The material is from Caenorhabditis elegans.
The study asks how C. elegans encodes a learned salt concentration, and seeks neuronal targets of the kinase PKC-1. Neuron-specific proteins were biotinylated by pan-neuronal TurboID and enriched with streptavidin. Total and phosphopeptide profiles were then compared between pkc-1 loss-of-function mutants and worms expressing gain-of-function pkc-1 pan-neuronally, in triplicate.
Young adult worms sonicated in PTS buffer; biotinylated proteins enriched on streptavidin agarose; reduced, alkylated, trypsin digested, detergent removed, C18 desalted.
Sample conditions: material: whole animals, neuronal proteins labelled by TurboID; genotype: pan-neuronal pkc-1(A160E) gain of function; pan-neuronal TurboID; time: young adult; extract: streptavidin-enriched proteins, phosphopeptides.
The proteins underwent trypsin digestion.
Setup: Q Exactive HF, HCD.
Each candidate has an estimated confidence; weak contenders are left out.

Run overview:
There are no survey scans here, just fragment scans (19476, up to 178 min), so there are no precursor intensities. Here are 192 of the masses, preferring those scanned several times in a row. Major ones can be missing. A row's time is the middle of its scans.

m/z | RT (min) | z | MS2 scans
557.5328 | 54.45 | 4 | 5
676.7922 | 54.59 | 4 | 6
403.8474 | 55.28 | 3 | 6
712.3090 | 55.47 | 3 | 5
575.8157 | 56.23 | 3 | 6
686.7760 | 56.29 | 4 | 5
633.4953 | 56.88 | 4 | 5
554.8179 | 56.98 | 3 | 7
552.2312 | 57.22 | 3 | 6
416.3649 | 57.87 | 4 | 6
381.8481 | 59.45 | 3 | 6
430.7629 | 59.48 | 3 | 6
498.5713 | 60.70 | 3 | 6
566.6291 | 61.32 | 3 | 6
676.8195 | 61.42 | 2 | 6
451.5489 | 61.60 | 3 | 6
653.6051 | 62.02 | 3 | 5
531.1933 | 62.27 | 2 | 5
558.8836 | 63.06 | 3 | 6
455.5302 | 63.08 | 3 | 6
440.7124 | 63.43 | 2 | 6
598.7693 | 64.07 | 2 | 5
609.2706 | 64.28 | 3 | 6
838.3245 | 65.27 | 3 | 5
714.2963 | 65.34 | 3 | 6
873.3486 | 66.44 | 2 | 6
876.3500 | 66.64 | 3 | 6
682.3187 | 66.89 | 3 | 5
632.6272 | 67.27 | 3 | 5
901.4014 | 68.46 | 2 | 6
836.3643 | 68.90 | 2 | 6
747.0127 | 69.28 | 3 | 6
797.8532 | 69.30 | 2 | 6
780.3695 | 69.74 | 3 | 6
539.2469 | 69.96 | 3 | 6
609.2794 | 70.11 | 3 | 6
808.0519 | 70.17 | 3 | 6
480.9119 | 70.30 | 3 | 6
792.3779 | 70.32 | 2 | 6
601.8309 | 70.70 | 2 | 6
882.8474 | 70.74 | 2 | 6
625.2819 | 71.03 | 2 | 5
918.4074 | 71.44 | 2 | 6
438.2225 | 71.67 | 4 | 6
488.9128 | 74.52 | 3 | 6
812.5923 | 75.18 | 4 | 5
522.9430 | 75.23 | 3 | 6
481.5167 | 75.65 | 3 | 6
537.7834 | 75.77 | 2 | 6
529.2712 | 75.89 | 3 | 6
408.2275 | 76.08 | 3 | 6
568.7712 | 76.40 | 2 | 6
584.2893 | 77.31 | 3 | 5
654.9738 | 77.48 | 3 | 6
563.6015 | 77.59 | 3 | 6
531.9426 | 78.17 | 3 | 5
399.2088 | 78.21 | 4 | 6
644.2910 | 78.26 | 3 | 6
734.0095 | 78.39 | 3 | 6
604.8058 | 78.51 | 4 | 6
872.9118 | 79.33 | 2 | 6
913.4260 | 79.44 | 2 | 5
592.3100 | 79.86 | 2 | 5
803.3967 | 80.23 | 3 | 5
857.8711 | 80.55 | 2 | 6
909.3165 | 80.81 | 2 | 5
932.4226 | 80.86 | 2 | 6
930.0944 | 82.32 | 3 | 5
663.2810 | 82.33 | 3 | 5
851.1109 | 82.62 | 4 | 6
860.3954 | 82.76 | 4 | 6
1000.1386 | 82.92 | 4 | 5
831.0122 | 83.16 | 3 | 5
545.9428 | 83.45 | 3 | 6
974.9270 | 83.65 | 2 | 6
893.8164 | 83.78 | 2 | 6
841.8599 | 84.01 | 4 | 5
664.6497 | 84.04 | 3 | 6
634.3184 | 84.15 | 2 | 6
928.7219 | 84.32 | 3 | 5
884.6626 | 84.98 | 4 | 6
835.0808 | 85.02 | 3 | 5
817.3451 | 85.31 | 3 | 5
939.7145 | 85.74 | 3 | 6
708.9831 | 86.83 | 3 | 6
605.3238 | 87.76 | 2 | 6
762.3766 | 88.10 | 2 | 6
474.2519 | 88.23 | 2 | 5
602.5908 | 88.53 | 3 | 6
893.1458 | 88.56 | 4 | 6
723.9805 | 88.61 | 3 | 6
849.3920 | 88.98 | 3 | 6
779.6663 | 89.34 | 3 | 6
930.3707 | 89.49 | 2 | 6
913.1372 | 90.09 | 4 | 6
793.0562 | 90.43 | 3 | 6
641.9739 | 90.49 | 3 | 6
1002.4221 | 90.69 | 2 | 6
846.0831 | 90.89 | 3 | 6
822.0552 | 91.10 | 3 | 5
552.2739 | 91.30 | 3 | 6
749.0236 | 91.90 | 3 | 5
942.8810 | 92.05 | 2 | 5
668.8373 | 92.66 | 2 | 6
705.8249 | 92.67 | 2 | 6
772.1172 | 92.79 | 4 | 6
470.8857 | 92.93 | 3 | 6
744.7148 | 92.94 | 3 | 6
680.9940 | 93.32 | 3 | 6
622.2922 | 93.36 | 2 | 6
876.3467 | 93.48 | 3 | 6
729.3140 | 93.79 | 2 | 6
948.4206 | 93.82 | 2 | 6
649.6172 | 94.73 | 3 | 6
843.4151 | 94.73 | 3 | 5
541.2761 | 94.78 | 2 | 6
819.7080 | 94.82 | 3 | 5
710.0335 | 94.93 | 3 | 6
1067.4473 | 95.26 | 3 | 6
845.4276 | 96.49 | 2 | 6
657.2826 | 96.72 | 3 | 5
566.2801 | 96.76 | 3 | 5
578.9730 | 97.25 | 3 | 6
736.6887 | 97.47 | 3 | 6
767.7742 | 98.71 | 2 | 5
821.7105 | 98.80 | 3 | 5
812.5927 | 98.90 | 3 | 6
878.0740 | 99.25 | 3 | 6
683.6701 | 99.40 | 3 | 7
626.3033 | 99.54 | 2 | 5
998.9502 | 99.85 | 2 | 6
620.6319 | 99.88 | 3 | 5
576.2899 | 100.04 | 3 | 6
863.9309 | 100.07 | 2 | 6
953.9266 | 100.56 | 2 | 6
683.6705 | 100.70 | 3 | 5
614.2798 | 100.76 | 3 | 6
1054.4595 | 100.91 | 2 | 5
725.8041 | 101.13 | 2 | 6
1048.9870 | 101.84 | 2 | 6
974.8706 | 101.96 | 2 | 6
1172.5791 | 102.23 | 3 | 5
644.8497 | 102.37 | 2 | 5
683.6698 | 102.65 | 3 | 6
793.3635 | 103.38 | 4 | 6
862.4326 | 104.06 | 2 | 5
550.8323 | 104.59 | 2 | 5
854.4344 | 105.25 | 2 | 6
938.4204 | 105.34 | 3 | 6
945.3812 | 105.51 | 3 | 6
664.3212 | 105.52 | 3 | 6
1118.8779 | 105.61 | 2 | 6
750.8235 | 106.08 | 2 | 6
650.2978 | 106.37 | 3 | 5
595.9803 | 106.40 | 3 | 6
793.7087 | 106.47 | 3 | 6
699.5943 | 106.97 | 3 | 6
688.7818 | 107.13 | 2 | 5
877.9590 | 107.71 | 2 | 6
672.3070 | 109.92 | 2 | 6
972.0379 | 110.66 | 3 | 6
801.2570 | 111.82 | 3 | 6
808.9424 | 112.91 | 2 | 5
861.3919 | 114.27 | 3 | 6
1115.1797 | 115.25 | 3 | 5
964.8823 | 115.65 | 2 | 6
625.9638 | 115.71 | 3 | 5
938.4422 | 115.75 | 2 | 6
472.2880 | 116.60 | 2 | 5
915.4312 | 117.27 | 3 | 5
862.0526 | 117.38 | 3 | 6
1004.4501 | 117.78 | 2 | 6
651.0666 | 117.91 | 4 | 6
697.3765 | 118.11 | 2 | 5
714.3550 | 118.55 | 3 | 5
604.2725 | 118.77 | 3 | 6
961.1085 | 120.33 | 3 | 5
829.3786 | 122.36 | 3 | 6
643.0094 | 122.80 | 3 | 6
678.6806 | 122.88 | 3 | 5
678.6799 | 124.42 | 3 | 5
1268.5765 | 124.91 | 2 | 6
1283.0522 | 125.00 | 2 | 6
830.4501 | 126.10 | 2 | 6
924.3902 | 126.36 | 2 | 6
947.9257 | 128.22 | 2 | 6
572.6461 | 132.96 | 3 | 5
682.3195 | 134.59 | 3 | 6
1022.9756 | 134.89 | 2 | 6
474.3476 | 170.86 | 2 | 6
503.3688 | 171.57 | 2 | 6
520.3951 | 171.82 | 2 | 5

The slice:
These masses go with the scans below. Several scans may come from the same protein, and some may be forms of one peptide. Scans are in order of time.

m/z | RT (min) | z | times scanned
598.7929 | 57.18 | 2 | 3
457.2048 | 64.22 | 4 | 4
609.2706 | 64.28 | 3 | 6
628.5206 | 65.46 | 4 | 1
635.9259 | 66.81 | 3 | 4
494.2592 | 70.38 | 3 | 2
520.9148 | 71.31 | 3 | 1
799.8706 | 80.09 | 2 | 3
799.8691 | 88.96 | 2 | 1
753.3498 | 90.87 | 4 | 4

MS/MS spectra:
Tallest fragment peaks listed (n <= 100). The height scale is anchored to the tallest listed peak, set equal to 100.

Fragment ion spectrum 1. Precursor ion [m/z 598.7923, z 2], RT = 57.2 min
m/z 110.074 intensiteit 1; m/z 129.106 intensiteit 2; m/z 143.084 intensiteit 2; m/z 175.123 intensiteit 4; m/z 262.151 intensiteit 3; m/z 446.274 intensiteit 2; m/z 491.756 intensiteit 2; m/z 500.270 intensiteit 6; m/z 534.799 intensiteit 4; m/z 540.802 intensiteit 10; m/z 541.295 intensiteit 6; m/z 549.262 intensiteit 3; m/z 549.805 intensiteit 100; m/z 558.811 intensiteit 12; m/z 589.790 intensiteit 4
Ranking:
  VPS[Phospho]SRGSAISR, very weak
  VPSSRGS[Phospho]AISR, very weak
  VPSS[Phospho]RGSAISR, very weak
Positional isomers that this scan does not fully resolve.
Source protein: Calcineurin-interacting protein 2 (cnp-2, Q9U2D6)
What each peak is for the leading candidate:
y2	262.151
y4	446.274
y10-H3PO4++	500.270
y10++	549.262
precursor-H3PO4++	549.805
precursor-H2O++	589.790

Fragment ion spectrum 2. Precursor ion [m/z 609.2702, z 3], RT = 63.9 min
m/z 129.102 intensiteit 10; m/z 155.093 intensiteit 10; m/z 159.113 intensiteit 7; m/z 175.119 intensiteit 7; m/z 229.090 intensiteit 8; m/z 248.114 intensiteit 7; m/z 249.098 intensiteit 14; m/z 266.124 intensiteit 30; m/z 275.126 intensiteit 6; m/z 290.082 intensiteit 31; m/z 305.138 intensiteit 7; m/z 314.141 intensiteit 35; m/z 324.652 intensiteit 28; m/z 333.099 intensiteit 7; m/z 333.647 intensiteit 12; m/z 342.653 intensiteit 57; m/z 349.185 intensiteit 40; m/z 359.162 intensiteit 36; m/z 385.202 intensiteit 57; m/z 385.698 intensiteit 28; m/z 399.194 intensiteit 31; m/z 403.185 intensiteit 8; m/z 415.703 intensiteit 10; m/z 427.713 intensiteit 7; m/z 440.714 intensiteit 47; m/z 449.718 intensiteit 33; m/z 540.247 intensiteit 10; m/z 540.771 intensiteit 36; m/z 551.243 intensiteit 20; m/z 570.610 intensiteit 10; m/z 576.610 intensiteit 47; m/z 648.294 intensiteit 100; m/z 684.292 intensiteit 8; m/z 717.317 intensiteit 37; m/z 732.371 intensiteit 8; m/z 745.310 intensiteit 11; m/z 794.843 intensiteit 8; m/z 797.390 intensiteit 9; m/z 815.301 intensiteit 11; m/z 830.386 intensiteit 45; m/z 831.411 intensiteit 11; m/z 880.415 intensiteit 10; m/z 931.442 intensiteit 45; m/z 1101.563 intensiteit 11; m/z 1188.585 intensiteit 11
Ranking:
  HQHHSGITLS[Phospho]PSDSSR, very strong
Source protein: Calcineurin-interacting protein 2 (cnp-2, Q9U2D6)
What each peak is:
y1	175.119
b2-H2O	248.114
b2-NH3	249.098
b2	266.124
int. HH	275.126
b5-H2O++	305.138
b5++	314.141
y6++	324.652
b6-H2O++	333.647
b6++	342.653
y3	349.185
y7-H3PO4++	359.162
b7++	399.194
b3	403.185
y8-H3PO4++	415.703
b8-H2O++	440.714
b8++	449.718
b4	540.247
b10-H3PO4++	540.771
y5	551.243
precursor-H3PO4+++	576.610
y6	648.294
b6	684.292
y7-H3PO4	717.317
b7	797.390
y7	815.301
b8-H2O	880.415
y9-H3PO4	931.442
y11-H3PO4	1101.563
y12-H3PO4	1188.585

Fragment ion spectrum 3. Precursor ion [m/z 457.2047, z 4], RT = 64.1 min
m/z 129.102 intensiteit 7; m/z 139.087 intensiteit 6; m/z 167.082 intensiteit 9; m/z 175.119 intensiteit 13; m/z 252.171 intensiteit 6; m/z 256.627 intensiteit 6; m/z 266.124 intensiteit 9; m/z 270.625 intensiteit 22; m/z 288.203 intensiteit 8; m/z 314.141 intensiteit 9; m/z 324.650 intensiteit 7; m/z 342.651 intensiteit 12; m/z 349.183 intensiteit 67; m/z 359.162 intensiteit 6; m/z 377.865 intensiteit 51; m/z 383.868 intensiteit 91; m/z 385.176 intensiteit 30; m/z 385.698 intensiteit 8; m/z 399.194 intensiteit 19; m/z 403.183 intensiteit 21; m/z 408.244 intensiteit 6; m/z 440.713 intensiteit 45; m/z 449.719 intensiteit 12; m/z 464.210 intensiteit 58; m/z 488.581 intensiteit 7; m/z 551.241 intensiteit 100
Same neutral mass as scan 2, at another charge and at about the same time. Recurring here: that scan's b5++, b6++, b7++, b8++, y1, y3, y5 and y6++.
Ranking:
  HQHHSGITLS[Phospho]PSDSSR, strong
  HQHHSGIT[Phospho]LSPSDSSR, very weak
Positional isomers that this scan does not fully resolve.
Source protein: Calcineurin-interacting protein 2 (cnp-2, Q9U2D6)
What each peak is for the leading candidate:
y1	175.119
b2	266.124
b4++	270.625
b5++	314.141
y6++	324.650
b6++	342.651
y3	349.183
y7-H3PO4++	359.162
b3-H2O	385.176
b7++	399.194
b3	403.183
b8-H2O++	440.713
b8++	449.719
y4	464.210
y5	551.241

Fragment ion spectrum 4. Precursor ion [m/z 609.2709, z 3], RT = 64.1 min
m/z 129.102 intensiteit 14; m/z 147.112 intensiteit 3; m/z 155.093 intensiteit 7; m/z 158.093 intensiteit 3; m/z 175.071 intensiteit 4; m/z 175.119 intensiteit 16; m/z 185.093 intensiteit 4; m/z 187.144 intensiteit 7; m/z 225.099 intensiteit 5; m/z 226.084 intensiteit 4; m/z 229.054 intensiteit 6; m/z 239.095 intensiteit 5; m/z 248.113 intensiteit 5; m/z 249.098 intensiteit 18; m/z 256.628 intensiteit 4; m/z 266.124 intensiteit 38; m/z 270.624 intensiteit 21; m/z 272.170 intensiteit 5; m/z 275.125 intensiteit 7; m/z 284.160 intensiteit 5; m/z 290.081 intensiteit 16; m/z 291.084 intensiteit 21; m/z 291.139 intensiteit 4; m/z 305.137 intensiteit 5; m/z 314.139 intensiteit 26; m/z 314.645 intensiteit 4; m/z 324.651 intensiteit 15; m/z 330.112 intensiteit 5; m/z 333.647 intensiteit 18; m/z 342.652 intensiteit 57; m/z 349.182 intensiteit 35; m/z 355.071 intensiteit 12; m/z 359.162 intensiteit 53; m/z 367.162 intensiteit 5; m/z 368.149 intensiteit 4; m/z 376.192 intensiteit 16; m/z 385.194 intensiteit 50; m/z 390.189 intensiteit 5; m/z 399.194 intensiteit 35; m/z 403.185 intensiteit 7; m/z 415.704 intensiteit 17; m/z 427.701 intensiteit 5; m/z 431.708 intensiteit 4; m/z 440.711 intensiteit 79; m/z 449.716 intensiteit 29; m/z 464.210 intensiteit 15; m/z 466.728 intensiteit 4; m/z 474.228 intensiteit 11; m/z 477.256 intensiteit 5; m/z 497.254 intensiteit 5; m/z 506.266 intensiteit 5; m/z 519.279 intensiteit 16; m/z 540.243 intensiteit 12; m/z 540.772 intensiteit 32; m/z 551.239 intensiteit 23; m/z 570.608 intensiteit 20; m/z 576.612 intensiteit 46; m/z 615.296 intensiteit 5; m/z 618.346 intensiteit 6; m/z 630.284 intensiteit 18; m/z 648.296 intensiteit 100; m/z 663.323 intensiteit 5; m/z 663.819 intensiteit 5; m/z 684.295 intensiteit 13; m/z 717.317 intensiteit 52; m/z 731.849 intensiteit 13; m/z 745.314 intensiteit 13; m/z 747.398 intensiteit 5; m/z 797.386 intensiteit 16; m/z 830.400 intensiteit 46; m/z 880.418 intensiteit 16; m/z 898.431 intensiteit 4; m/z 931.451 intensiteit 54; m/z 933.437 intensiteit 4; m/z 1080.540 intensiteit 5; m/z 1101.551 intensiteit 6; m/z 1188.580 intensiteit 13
Same neutral mass as scan 3, in a different charge state and at about the same time. Recurring here: that scan's b6++, b7++, b8++, y1, y3, y4, y5 and y6++.
Ranking:
  HQHHSGITLS[Phospho]PSDSSR, very strong
Source protein: Calcineurin-interacting protein 2 (cnp-2, Q9U2D6)
What each peak is:
y1-NH3	158.093
int. SS	175.071
y1	175.119
int. PS	185.093
int. HS	225.099
b2-H2O	248.113
b2-NH3	249.098
b2	266.124
b4++	270.624
int. HH	275.125
b5-H2O++	305.137
b5++	314.139
y6++	324.651
b6-H2O++	333.647
b6++	342.652
y3	349.182
y7-H3PO4++	359.162
b7-H2O++	390.189
b7++	399.194
b3	403.185
y8-H3PO4++	415.704
b8-H2O++	440.711
b8++	449.716
y4	464.210
b9-H2O++	497.254
b9++	506.266
b4	540.243
b10-H3PO4++	540.772
y5	551.239
precursor-H3PO4+++	576.612
y6-H2O	630.284
y6	648.296
y13-H3PO4++	663.323
y13-H3PO4++ 13C	663.819
b6	684.295
y7-H3PO4	717.317
y14-H3PO4++	731.849
b7	797.386
y8-H3PO4	830.400
b8-H2O	880.418
b8	898.431
y9-H3PO4	931.451
b10-H3PO4	1080.540
y11-H3PO4	1101.551
y12-H3PO4	1188.580

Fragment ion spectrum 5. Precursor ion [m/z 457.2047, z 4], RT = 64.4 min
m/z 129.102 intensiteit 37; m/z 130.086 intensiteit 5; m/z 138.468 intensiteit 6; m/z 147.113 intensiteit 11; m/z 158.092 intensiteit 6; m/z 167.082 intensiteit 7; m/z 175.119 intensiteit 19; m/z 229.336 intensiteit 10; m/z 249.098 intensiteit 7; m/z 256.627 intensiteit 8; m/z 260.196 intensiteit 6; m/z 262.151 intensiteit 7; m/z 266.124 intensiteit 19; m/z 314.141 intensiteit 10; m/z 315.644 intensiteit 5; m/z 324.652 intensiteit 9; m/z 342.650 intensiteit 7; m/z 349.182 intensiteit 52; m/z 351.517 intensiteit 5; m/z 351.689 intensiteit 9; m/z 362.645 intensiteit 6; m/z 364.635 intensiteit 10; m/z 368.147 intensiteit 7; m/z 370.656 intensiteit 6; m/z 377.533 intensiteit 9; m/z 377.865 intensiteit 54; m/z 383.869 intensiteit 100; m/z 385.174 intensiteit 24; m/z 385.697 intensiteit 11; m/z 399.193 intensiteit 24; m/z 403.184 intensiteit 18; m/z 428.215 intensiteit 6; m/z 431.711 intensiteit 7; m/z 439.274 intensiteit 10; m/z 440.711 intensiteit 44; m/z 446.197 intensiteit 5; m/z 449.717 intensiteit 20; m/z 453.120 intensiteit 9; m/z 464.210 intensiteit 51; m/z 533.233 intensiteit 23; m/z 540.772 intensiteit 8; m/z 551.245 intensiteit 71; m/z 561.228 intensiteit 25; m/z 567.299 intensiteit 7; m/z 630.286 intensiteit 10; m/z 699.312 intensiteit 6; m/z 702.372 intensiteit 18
Same precursor as scan 3 and at about the same time. Shared peaks include scan 3's b6++, b7++, b8++, y1, y3, y4, y5 and y6++.
Ranking:
  HQHHSGITLS[Phospho]PSDSSR, strong
  HQHHSGITLSPS[Phospho]DSSR, very weak
Positional isomers that this scan does not fully resolve.
Source protein: Calcineurin-interacting protein 2 (cnp-2, Q9U2D6)
What each peak is for the leading candidate:
y1-NH3	158.092
y1	175.119
b2-NH3	249.098
y2	262.151
b2	266.124
b5++	314.141
y6-H2O++	315.644
y6++	324.652
b6++	342.650
y3	349.182
b3-H2O	385.174
b7++	399.193
b3	403.184
b8-H2O++	440.711
y4-H2O	446.197
b8++	449.717
y4	464.210
y5-H2O	533.233
b10-H3PO4++	540.772
y5	551.245
y6-H2O	630.286

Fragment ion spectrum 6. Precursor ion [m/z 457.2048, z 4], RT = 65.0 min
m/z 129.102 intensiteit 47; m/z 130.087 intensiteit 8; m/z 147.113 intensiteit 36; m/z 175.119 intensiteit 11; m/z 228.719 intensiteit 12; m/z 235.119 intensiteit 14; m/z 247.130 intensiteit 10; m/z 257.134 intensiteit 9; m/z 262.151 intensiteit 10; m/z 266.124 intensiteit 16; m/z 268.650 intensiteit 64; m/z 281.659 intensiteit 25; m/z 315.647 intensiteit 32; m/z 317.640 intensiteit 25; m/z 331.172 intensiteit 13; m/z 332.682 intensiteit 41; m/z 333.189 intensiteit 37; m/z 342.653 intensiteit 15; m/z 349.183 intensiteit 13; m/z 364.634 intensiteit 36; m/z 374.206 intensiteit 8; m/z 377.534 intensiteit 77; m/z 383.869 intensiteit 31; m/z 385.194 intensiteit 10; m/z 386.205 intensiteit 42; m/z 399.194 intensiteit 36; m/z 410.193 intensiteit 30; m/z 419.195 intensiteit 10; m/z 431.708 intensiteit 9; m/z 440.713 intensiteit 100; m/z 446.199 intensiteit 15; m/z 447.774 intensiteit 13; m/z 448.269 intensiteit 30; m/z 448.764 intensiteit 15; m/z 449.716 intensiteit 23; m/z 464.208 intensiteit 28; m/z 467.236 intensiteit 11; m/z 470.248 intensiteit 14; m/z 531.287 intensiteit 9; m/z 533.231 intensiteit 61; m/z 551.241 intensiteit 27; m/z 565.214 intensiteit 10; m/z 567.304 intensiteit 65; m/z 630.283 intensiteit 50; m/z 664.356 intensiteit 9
The same precursor as scan 3. A modification may sit on another residue here, which would move the fragments between the two sites. Recurring here: that scan's b2, b6++, b7++, b8++, y1, y3 and y4.
Ranking:
  HQHHSGITLSPS[Phospho]DSSR, strong
Source protein: Calcineurin-interacting protein 2 (cnp-2, Q9U2D6)
What each peak is:
y1	175.119
y2	262.151
b2	266.124
y6-H3PO4++	315.647
y3-H2O	331.172
b6++	342.653
y3	349.183
y6++	364.634
b7++	399.194
b8-H2O++	440.713
y4-H2O	446.199
b8++	449.716
y4	464.208
y5-H3PO4	533.231
b15+++	551.241
y6-H3PO4	630.283

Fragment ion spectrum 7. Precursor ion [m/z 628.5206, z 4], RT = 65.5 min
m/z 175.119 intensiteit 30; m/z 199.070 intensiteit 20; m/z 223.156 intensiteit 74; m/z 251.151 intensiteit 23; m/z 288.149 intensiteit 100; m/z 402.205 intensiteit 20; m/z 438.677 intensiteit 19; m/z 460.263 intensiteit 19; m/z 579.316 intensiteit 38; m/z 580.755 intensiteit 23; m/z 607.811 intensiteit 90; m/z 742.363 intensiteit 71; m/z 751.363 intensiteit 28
Ranking:
  HIDSSS[Phospho]SSEASEPAKDLDDRER, very weak
  HIDSS[Phospho]SSSEASEPAKDLDDRER, very weak
  HIDSSSSSEAS[Phospho]EPAKDLDDRER, very weak
  HIDSSSS[Phospho]SEASEPAKDLDDRER, very weak
Positional isomers that this scan does not fully resolve.
Source protein: Calcineurin-interacting protein 2 (cnp-2, Q9U2D6), if the peptide is right
What each peak is for the leading candidate:
y1	175.119
a2	223.156
b2	251.151
y4++	288.149
y6++	402.205
y3	460.263
y10++	607.811
y13-H2O++	742.363
y13++	751.363

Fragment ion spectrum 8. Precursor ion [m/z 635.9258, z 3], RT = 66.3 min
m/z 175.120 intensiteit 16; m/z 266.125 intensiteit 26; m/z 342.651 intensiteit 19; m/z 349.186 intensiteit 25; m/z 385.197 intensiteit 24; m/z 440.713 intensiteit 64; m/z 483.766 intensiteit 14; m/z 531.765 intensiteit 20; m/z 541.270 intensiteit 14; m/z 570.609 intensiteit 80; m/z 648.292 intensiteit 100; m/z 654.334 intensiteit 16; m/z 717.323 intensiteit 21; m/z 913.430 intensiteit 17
Ranking:
  HQHHSGIT[Phospho]LS[Phospho]PSDSSR, weak
  HQHHS[Phospho]GITLS[Phospho]PSDSSR, weak
Positional isomers that this scan does not fully resolve.
Source protein: Calcineurin-interacting protein 2 (cnp-2, Q9U2D6)
What each peak is for the leading candidate:
y1	175.120
b2	266.125
b6++	342.651
y3	349.186
b8-H3PO4++	440.713
y6	648.292
y7-H3PO4	717.323

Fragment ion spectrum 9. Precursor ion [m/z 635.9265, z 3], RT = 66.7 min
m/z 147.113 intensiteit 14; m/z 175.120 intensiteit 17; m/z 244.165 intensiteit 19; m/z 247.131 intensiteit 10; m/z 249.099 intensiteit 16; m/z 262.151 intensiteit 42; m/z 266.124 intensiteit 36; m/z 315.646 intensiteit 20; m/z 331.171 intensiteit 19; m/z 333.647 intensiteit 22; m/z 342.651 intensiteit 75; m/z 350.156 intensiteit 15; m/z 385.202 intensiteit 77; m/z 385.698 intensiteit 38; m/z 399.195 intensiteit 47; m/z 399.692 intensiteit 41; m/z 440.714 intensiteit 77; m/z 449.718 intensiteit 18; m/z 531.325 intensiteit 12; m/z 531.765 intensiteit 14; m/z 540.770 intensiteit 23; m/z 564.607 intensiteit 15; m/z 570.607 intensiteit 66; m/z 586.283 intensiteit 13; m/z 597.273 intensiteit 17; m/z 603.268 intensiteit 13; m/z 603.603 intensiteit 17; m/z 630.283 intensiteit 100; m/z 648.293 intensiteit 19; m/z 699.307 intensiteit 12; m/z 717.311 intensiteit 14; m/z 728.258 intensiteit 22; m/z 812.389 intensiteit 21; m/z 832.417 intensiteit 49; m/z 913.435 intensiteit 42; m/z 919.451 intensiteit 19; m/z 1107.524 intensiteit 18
Against scan 4, this peptide measures about 79.97 Da heavier. Shared peaks include scan 4's b2, b6++, b7++ and y1. Moved by the same mass: that scan's y6 to 728.258.
Ranking:
  HQHHSGIT[Phospho]LSPSDS[Phospho]SR, weak
  HQHHSGITLS[Phospho]PSDS[Phospho]SR, very weak
  HQHHS[Phospho]GITLSPSDS[Phospho]SR, very weak
Positional isomers that this scan does not fully resolve.
Source protein: Calcineurin-interacting protein 2 (cnp-2, Q9U2D6)
What each peak is for the leading candidate:
y1	175.120
b2-NH3	249.099
y2	262.151
b2	266.124
y6-H3PO4++	315.646
y3-H3PO4	331.171
b6-H2O++	333.647
b6++	342.651
b7++	399.195
b8-H3PO4++	440.714
b10-H3PO4++	540.770
precursor-H3PO4+++	603.268
precursor-H3PO4+++ 13C	603.603
y6-H3PO4	630.283
y7-H3PO4	717.311
y6	728.258

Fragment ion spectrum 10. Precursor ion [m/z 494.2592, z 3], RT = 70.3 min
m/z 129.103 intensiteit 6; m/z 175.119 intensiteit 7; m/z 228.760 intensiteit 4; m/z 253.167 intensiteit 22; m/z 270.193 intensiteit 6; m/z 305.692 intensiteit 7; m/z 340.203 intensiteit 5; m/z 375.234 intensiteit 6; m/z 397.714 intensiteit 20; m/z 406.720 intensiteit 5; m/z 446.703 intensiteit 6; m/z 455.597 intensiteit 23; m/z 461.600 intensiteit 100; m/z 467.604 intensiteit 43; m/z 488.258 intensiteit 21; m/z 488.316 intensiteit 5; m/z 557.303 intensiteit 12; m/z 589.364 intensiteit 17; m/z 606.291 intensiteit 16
Ranking:
  LRPSRS[Phospho]DTILSR, moderate
  LRPS[Phospho]RSDTILSR, very weak
Positional isomers that this scan does not fully resolve.
Source protein: Calcineurin-interacting protein 2 (cnp-2, Q9U2D6)
What each peak is for the leading candidate:
y1	175.119
b2-NH3	253.167
b2	270.193
b5++	305.692
b6-H3PO4++	340.203
y3	375.234
b7-H3PO4++	397.714
b7++	446.703
precursor-H3PO4+++	461.600
precursor-H2O+++	488.258
y4	488.316
y10-H3PO4++	557.303
y5	589.364
y10++	606.291

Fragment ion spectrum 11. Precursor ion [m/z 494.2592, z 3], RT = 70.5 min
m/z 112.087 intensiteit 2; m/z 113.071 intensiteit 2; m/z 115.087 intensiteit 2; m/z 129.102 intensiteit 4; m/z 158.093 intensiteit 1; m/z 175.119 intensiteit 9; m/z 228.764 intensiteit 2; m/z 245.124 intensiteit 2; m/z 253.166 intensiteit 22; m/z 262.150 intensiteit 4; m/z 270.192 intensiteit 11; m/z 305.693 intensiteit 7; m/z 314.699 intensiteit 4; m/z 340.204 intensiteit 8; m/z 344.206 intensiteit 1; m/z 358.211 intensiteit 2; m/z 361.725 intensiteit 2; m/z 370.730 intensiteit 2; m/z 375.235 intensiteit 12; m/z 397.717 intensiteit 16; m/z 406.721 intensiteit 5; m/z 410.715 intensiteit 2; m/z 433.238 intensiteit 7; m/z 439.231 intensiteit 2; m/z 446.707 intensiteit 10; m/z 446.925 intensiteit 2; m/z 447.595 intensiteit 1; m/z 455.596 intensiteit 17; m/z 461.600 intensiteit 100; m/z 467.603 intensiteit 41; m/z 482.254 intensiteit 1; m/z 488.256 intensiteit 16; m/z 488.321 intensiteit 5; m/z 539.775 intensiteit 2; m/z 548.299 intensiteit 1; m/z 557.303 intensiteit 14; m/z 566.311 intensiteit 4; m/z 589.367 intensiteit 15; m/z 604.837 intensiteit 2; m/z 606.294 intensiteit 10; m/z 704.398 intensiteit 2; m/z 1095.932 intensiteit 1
Ranking:
  LRPSRS[Phospho]DTILSR, strong
  LRPS[Phospho]RSDTILSR, very weak
Positional isomers that this scan does not fully resolve.
Source protein: Calcineurin-interacting protein 2 (cnp-2, Q9U2D6)
What each peak is for the leading candidate:
immonium R-NH3	112.087
y1-NH3	158.093
y1	175.119
y2-NH3	245.124
b2-NH3	253.166
y2	262.150
b2	270.192
b5++	305.693
b6-H3PO4++	340.204
y3-NH3	358.211
y3	375.235
b7-H3PO4++	397.717
b7++	446.707
precursor-H3PO4+++	461.600
precursor-H2O+++	488.256
y4	488.321
y10-H3PO4++	557.303
y5	589.367
b11-H3PO4++	604.837
y10++	606.294
y6	704.398

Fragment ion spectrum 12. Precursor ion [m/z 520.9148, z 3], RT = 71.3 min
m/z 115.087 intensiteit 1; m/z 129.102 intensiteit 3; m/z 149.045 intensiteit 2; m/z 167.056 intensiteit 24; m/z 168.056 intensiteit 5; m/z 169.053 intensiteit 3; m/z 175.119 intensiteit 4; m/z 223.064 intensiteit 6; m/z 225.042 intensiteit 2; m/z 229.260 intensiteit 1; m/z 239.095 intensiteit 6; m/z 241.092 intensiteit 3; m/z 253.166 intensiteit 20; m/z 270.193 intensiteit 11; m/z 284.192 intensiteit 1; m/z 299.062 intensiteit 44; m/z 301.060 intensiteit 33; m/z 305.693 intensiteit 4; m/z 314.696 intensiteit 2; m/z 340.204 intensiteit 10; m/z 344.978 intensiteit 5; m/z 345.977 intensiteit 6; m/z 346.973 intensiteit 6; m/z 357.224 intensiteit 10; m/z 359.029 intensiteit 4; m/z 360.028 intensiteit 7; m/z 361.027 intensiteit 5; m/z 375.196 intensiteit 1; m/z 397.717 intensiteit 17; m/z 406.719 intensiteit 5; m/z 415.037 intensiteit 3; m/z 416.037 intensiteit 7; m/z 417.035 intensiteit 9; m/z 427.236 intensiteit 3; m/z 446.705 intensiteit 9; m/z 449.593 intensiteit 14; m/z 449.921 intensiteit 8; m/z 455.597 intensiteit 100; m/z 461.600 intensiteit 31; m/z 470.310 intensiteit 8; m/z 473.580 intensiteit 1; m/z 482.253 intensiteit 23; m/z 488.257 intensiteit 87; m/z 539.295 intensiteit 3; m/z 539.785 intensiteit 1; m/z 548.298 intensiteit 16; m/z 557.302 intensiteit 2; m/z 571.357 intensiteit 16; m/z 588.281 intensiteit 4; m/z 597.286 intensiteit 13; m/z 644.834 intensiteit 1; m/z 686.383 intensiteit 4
Compared with scan 11, this peptide measures about 79.97 Da heavier. The peaks in common include scan 11's b2, b5++, b7++ and y1.
Ranking:
  LRPSRS[Phospho]DTILS[Phospho]R, strong
  LRPS[Phospho]RSDTILS[Phospho]R, very weak
Positional isomers that this scan does not fully resolve.
Source protein: Calcineurin-interacting protein 2 (cnp-2, Q9U2D6)
What each peak is for the leading candidate:
y1	175.119
b2-NH3	253.166
b2	270.193
b5++	305.693
b6-H3PO4++	340.204
y3-H3PO4	357.224
b7-H3PO4++	397.717
b7++	446.705
y4-H3PO4	470.310
precursor-H3PO4+++	488.257
y5-H3PO4	571.357
y10-H3PO4++	597.286
b11-H3PO4++	644.834
y6-H3PO4	686.383

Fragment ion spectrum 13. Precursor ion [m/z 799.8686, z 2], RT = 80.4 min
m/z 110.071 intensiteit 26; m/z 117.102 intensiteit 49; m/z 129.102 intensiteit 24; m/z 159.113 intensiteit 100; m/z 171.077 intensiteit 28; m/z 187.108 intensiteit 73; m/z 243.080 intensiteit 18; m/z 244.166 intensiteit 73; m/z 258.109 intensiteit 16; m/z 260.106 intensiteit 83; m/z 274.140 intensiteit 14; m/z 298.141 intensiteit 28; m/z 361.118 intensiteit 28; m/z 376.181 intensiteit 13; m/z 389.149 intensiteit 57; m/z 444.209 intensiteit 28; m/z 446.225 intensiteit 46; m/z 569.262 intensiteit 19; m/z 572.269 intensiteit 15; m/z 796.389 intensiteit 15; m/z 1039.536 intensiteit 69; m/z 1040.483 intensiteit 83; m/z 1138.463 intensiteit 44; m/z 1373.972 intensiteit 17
Ranking:
  SVSTSPSSVT[Phospho]DNIPK, very weak
  SVSTSPSS[Phospho]VTDNIPK, very weak
  SVSTSPS[Phospho]SVTDNIPK, very weak
Positional isomers that this scan does not fully resolve.
Source protein: Calcineurin-interacting protein 2 (cnp-2, Q9U2D6)
What each peak is for the leading candidate:
y1-H2O	129.102
a2	159.113
b2	187.108
y2	244.166
b3	274.140
b5-H2O	444.209
y10++	569.262
y10-H3PO4	1039.536

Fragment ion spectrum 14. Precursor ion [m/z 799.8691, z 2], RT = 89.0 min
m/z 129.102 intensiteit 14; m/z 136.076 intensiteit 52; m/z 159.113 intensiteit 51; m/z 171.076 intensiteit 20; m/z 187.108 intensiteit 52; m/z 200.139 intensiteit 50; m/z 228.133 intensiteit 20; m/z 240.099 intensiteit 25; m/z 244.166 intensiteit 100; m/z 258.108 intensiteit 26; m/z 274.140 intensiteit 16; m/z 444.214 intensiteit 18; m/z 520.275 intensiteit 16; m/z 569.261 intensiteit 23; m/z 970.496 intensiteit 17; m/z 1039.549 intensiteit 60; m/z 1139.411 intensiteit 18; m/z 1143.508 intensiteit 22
Ranking:
  SVSTSPS[Phospho]SVTDNIPK, weak
  SVSTSPSS[Phospho]VTDNIPK, very weak
  SVSTSPSSVT[Phospho]DNIPK, very weak
Positional isomers that this scan does not fully resolve.
Source protein: Calcineurin-interacting protein 2 (cnp-2, Q9U2D6)
What each peak is for the leading candidate:
y1-H2O	129.102
a2	159.113
b2	187.108
int. NI-CO	200.139
int. NI	228.133
y2	244.166
b3	274.140
b5-H2O	444.214
y10-H3PO4++	520.275
y10++	569.261
y10-H3PO4	1039.549

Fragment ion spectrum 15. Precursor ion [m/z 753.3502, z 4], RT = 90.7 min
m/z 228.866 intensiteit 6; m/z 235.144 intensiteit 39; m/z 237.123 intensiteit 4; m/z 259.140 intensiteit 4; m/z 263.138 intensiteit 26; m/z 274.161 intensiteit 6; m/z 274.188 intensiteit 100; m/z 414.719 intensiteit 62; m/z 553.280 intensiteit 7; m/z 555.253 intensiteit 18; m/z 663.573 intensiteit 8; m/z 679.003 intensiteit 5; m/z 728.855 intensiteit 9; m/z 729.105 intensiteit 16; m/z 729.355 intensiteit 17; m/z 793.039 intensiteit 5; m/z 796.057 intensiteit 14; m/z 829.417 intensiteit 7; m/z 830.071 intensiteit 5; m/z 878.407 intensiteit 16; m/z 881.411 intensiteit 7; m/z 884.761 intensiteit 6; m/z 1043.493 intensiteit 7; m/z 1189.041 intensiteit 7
Ranking:
  YVYTHDVYVDSTTGRPFT[Phospho]PGREDVR, very weak
  YVYTHDVYVDS[Phospho]TTGRPFTPGREDVR, very weak
  YVYTHDVYVDST[Phospho]TGRPFTPGREDVR, very weak
  YVYTHDVYVDSTT[Phospho]GRPFTPGREDVR, very weak
Positional isomers that this scan does not fully resolve.
Source protein: Calcineurin-interacting protein 2 (cnp-2, Q9U2D6), if the peptide is right
What each peak is for the leading candidate:
a2	235.144
b2	263.138
y2	274.188
y7++	414.719
int. PGRED	555.253
precursor-H3PO4++++	728.855
precursor-H3PO4++++ 13C	729.105
precursor-H3PO4++++ 13C2	729.355
y15-H3PO4++	829.417
b7	878.407

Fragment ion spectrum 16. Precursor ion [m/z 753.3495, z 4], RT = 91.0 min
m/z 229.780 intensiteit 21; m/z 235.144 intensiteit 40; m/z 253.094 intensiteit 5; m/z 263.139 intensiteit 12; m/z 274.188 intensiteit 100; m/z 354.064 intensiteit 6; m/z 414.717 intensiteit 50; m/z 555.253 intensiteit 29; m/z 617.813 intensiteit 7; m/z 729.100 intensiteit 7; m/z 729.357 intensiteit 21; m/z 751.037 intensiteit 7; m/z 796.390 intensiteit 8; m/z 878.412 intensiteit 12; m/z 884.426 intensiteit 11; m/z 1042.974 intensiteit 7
Ranking:
  YVYTHDVYVDSTTGRPFT[Phospho]PGREDVR, very weak
  YVYTHDVYVDS[Phospho]TTGRPFTPGREDVR, very weak
  YVYTHDVY[Phospho]VDSTTGRPFTPGREDVR, very weak
Positional isomers that this scan does not fully resolve.
Source protein: Calcineurin-interacting protein 2 (cnp-2, Q9U2D6), if the peptide is right
What each peak is for the leading candidate:
a2	235.144
int. HD	253.094
b2	263.139
y2	274.188
y7++	414.717
int. PGRED	555.253
b7	878.412
b18-H3PO4++	1042.974

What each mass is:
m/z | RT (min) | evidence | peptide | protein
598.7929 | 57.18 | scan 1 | VPS[Phospho]SRGSAISR (site uncertain) | cnp-2
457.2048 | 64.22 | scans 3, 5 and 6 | HQHHSGITLS[Phospho]PSDSSR (site uncertain) | cnp-2
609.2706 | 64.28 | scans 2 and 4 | HQHHSGITLS[Phospho]PSDSSR | cnp-2
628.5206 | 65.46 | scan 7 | HIDSSS[Phospho]SSEASEPAKDLDDRER (only a guess) | cnp-2, if the peptide is right
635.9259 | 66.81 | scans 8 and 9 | HQHHSGIT[Phospho]LSPSDS[Phospho]SR (site uncertain) | cnp-2
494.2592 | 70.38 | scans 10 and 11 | LRPSRS[Phospho]DTILSR (site uncertain) | cnp-2
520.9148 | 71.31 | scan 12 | LRPSRS[Phospho]DTILS[Phospho]R (site uncertain) | cnp-2
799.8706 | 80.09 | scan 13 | SVSTSPSSVT[Phospho]DNIPK (site uncertain) | cnp-2
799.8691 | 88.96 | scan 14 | SVSTSPS[Phospho]SVTDNIPK (site uncertain) | cnp-2
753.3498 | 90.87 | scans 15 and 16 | YVYTHDVYVDSTTGRPFT[Phospho]PGREDVR (only a guess) | cnp-2, if the peptide is right

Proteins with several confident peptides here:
- Scans 1, 2, 3, 4, 5, 6, 8, 9, 10, 11, 12, 13 and 14: 4 peptides of Calcineurin-interacting protein 2 (cnp-2, Q9U2D6). These scans cover residues 147-162, 302-328 and 433-443 of its 732 residues. Scans 7, 15 and 16 may belong here too.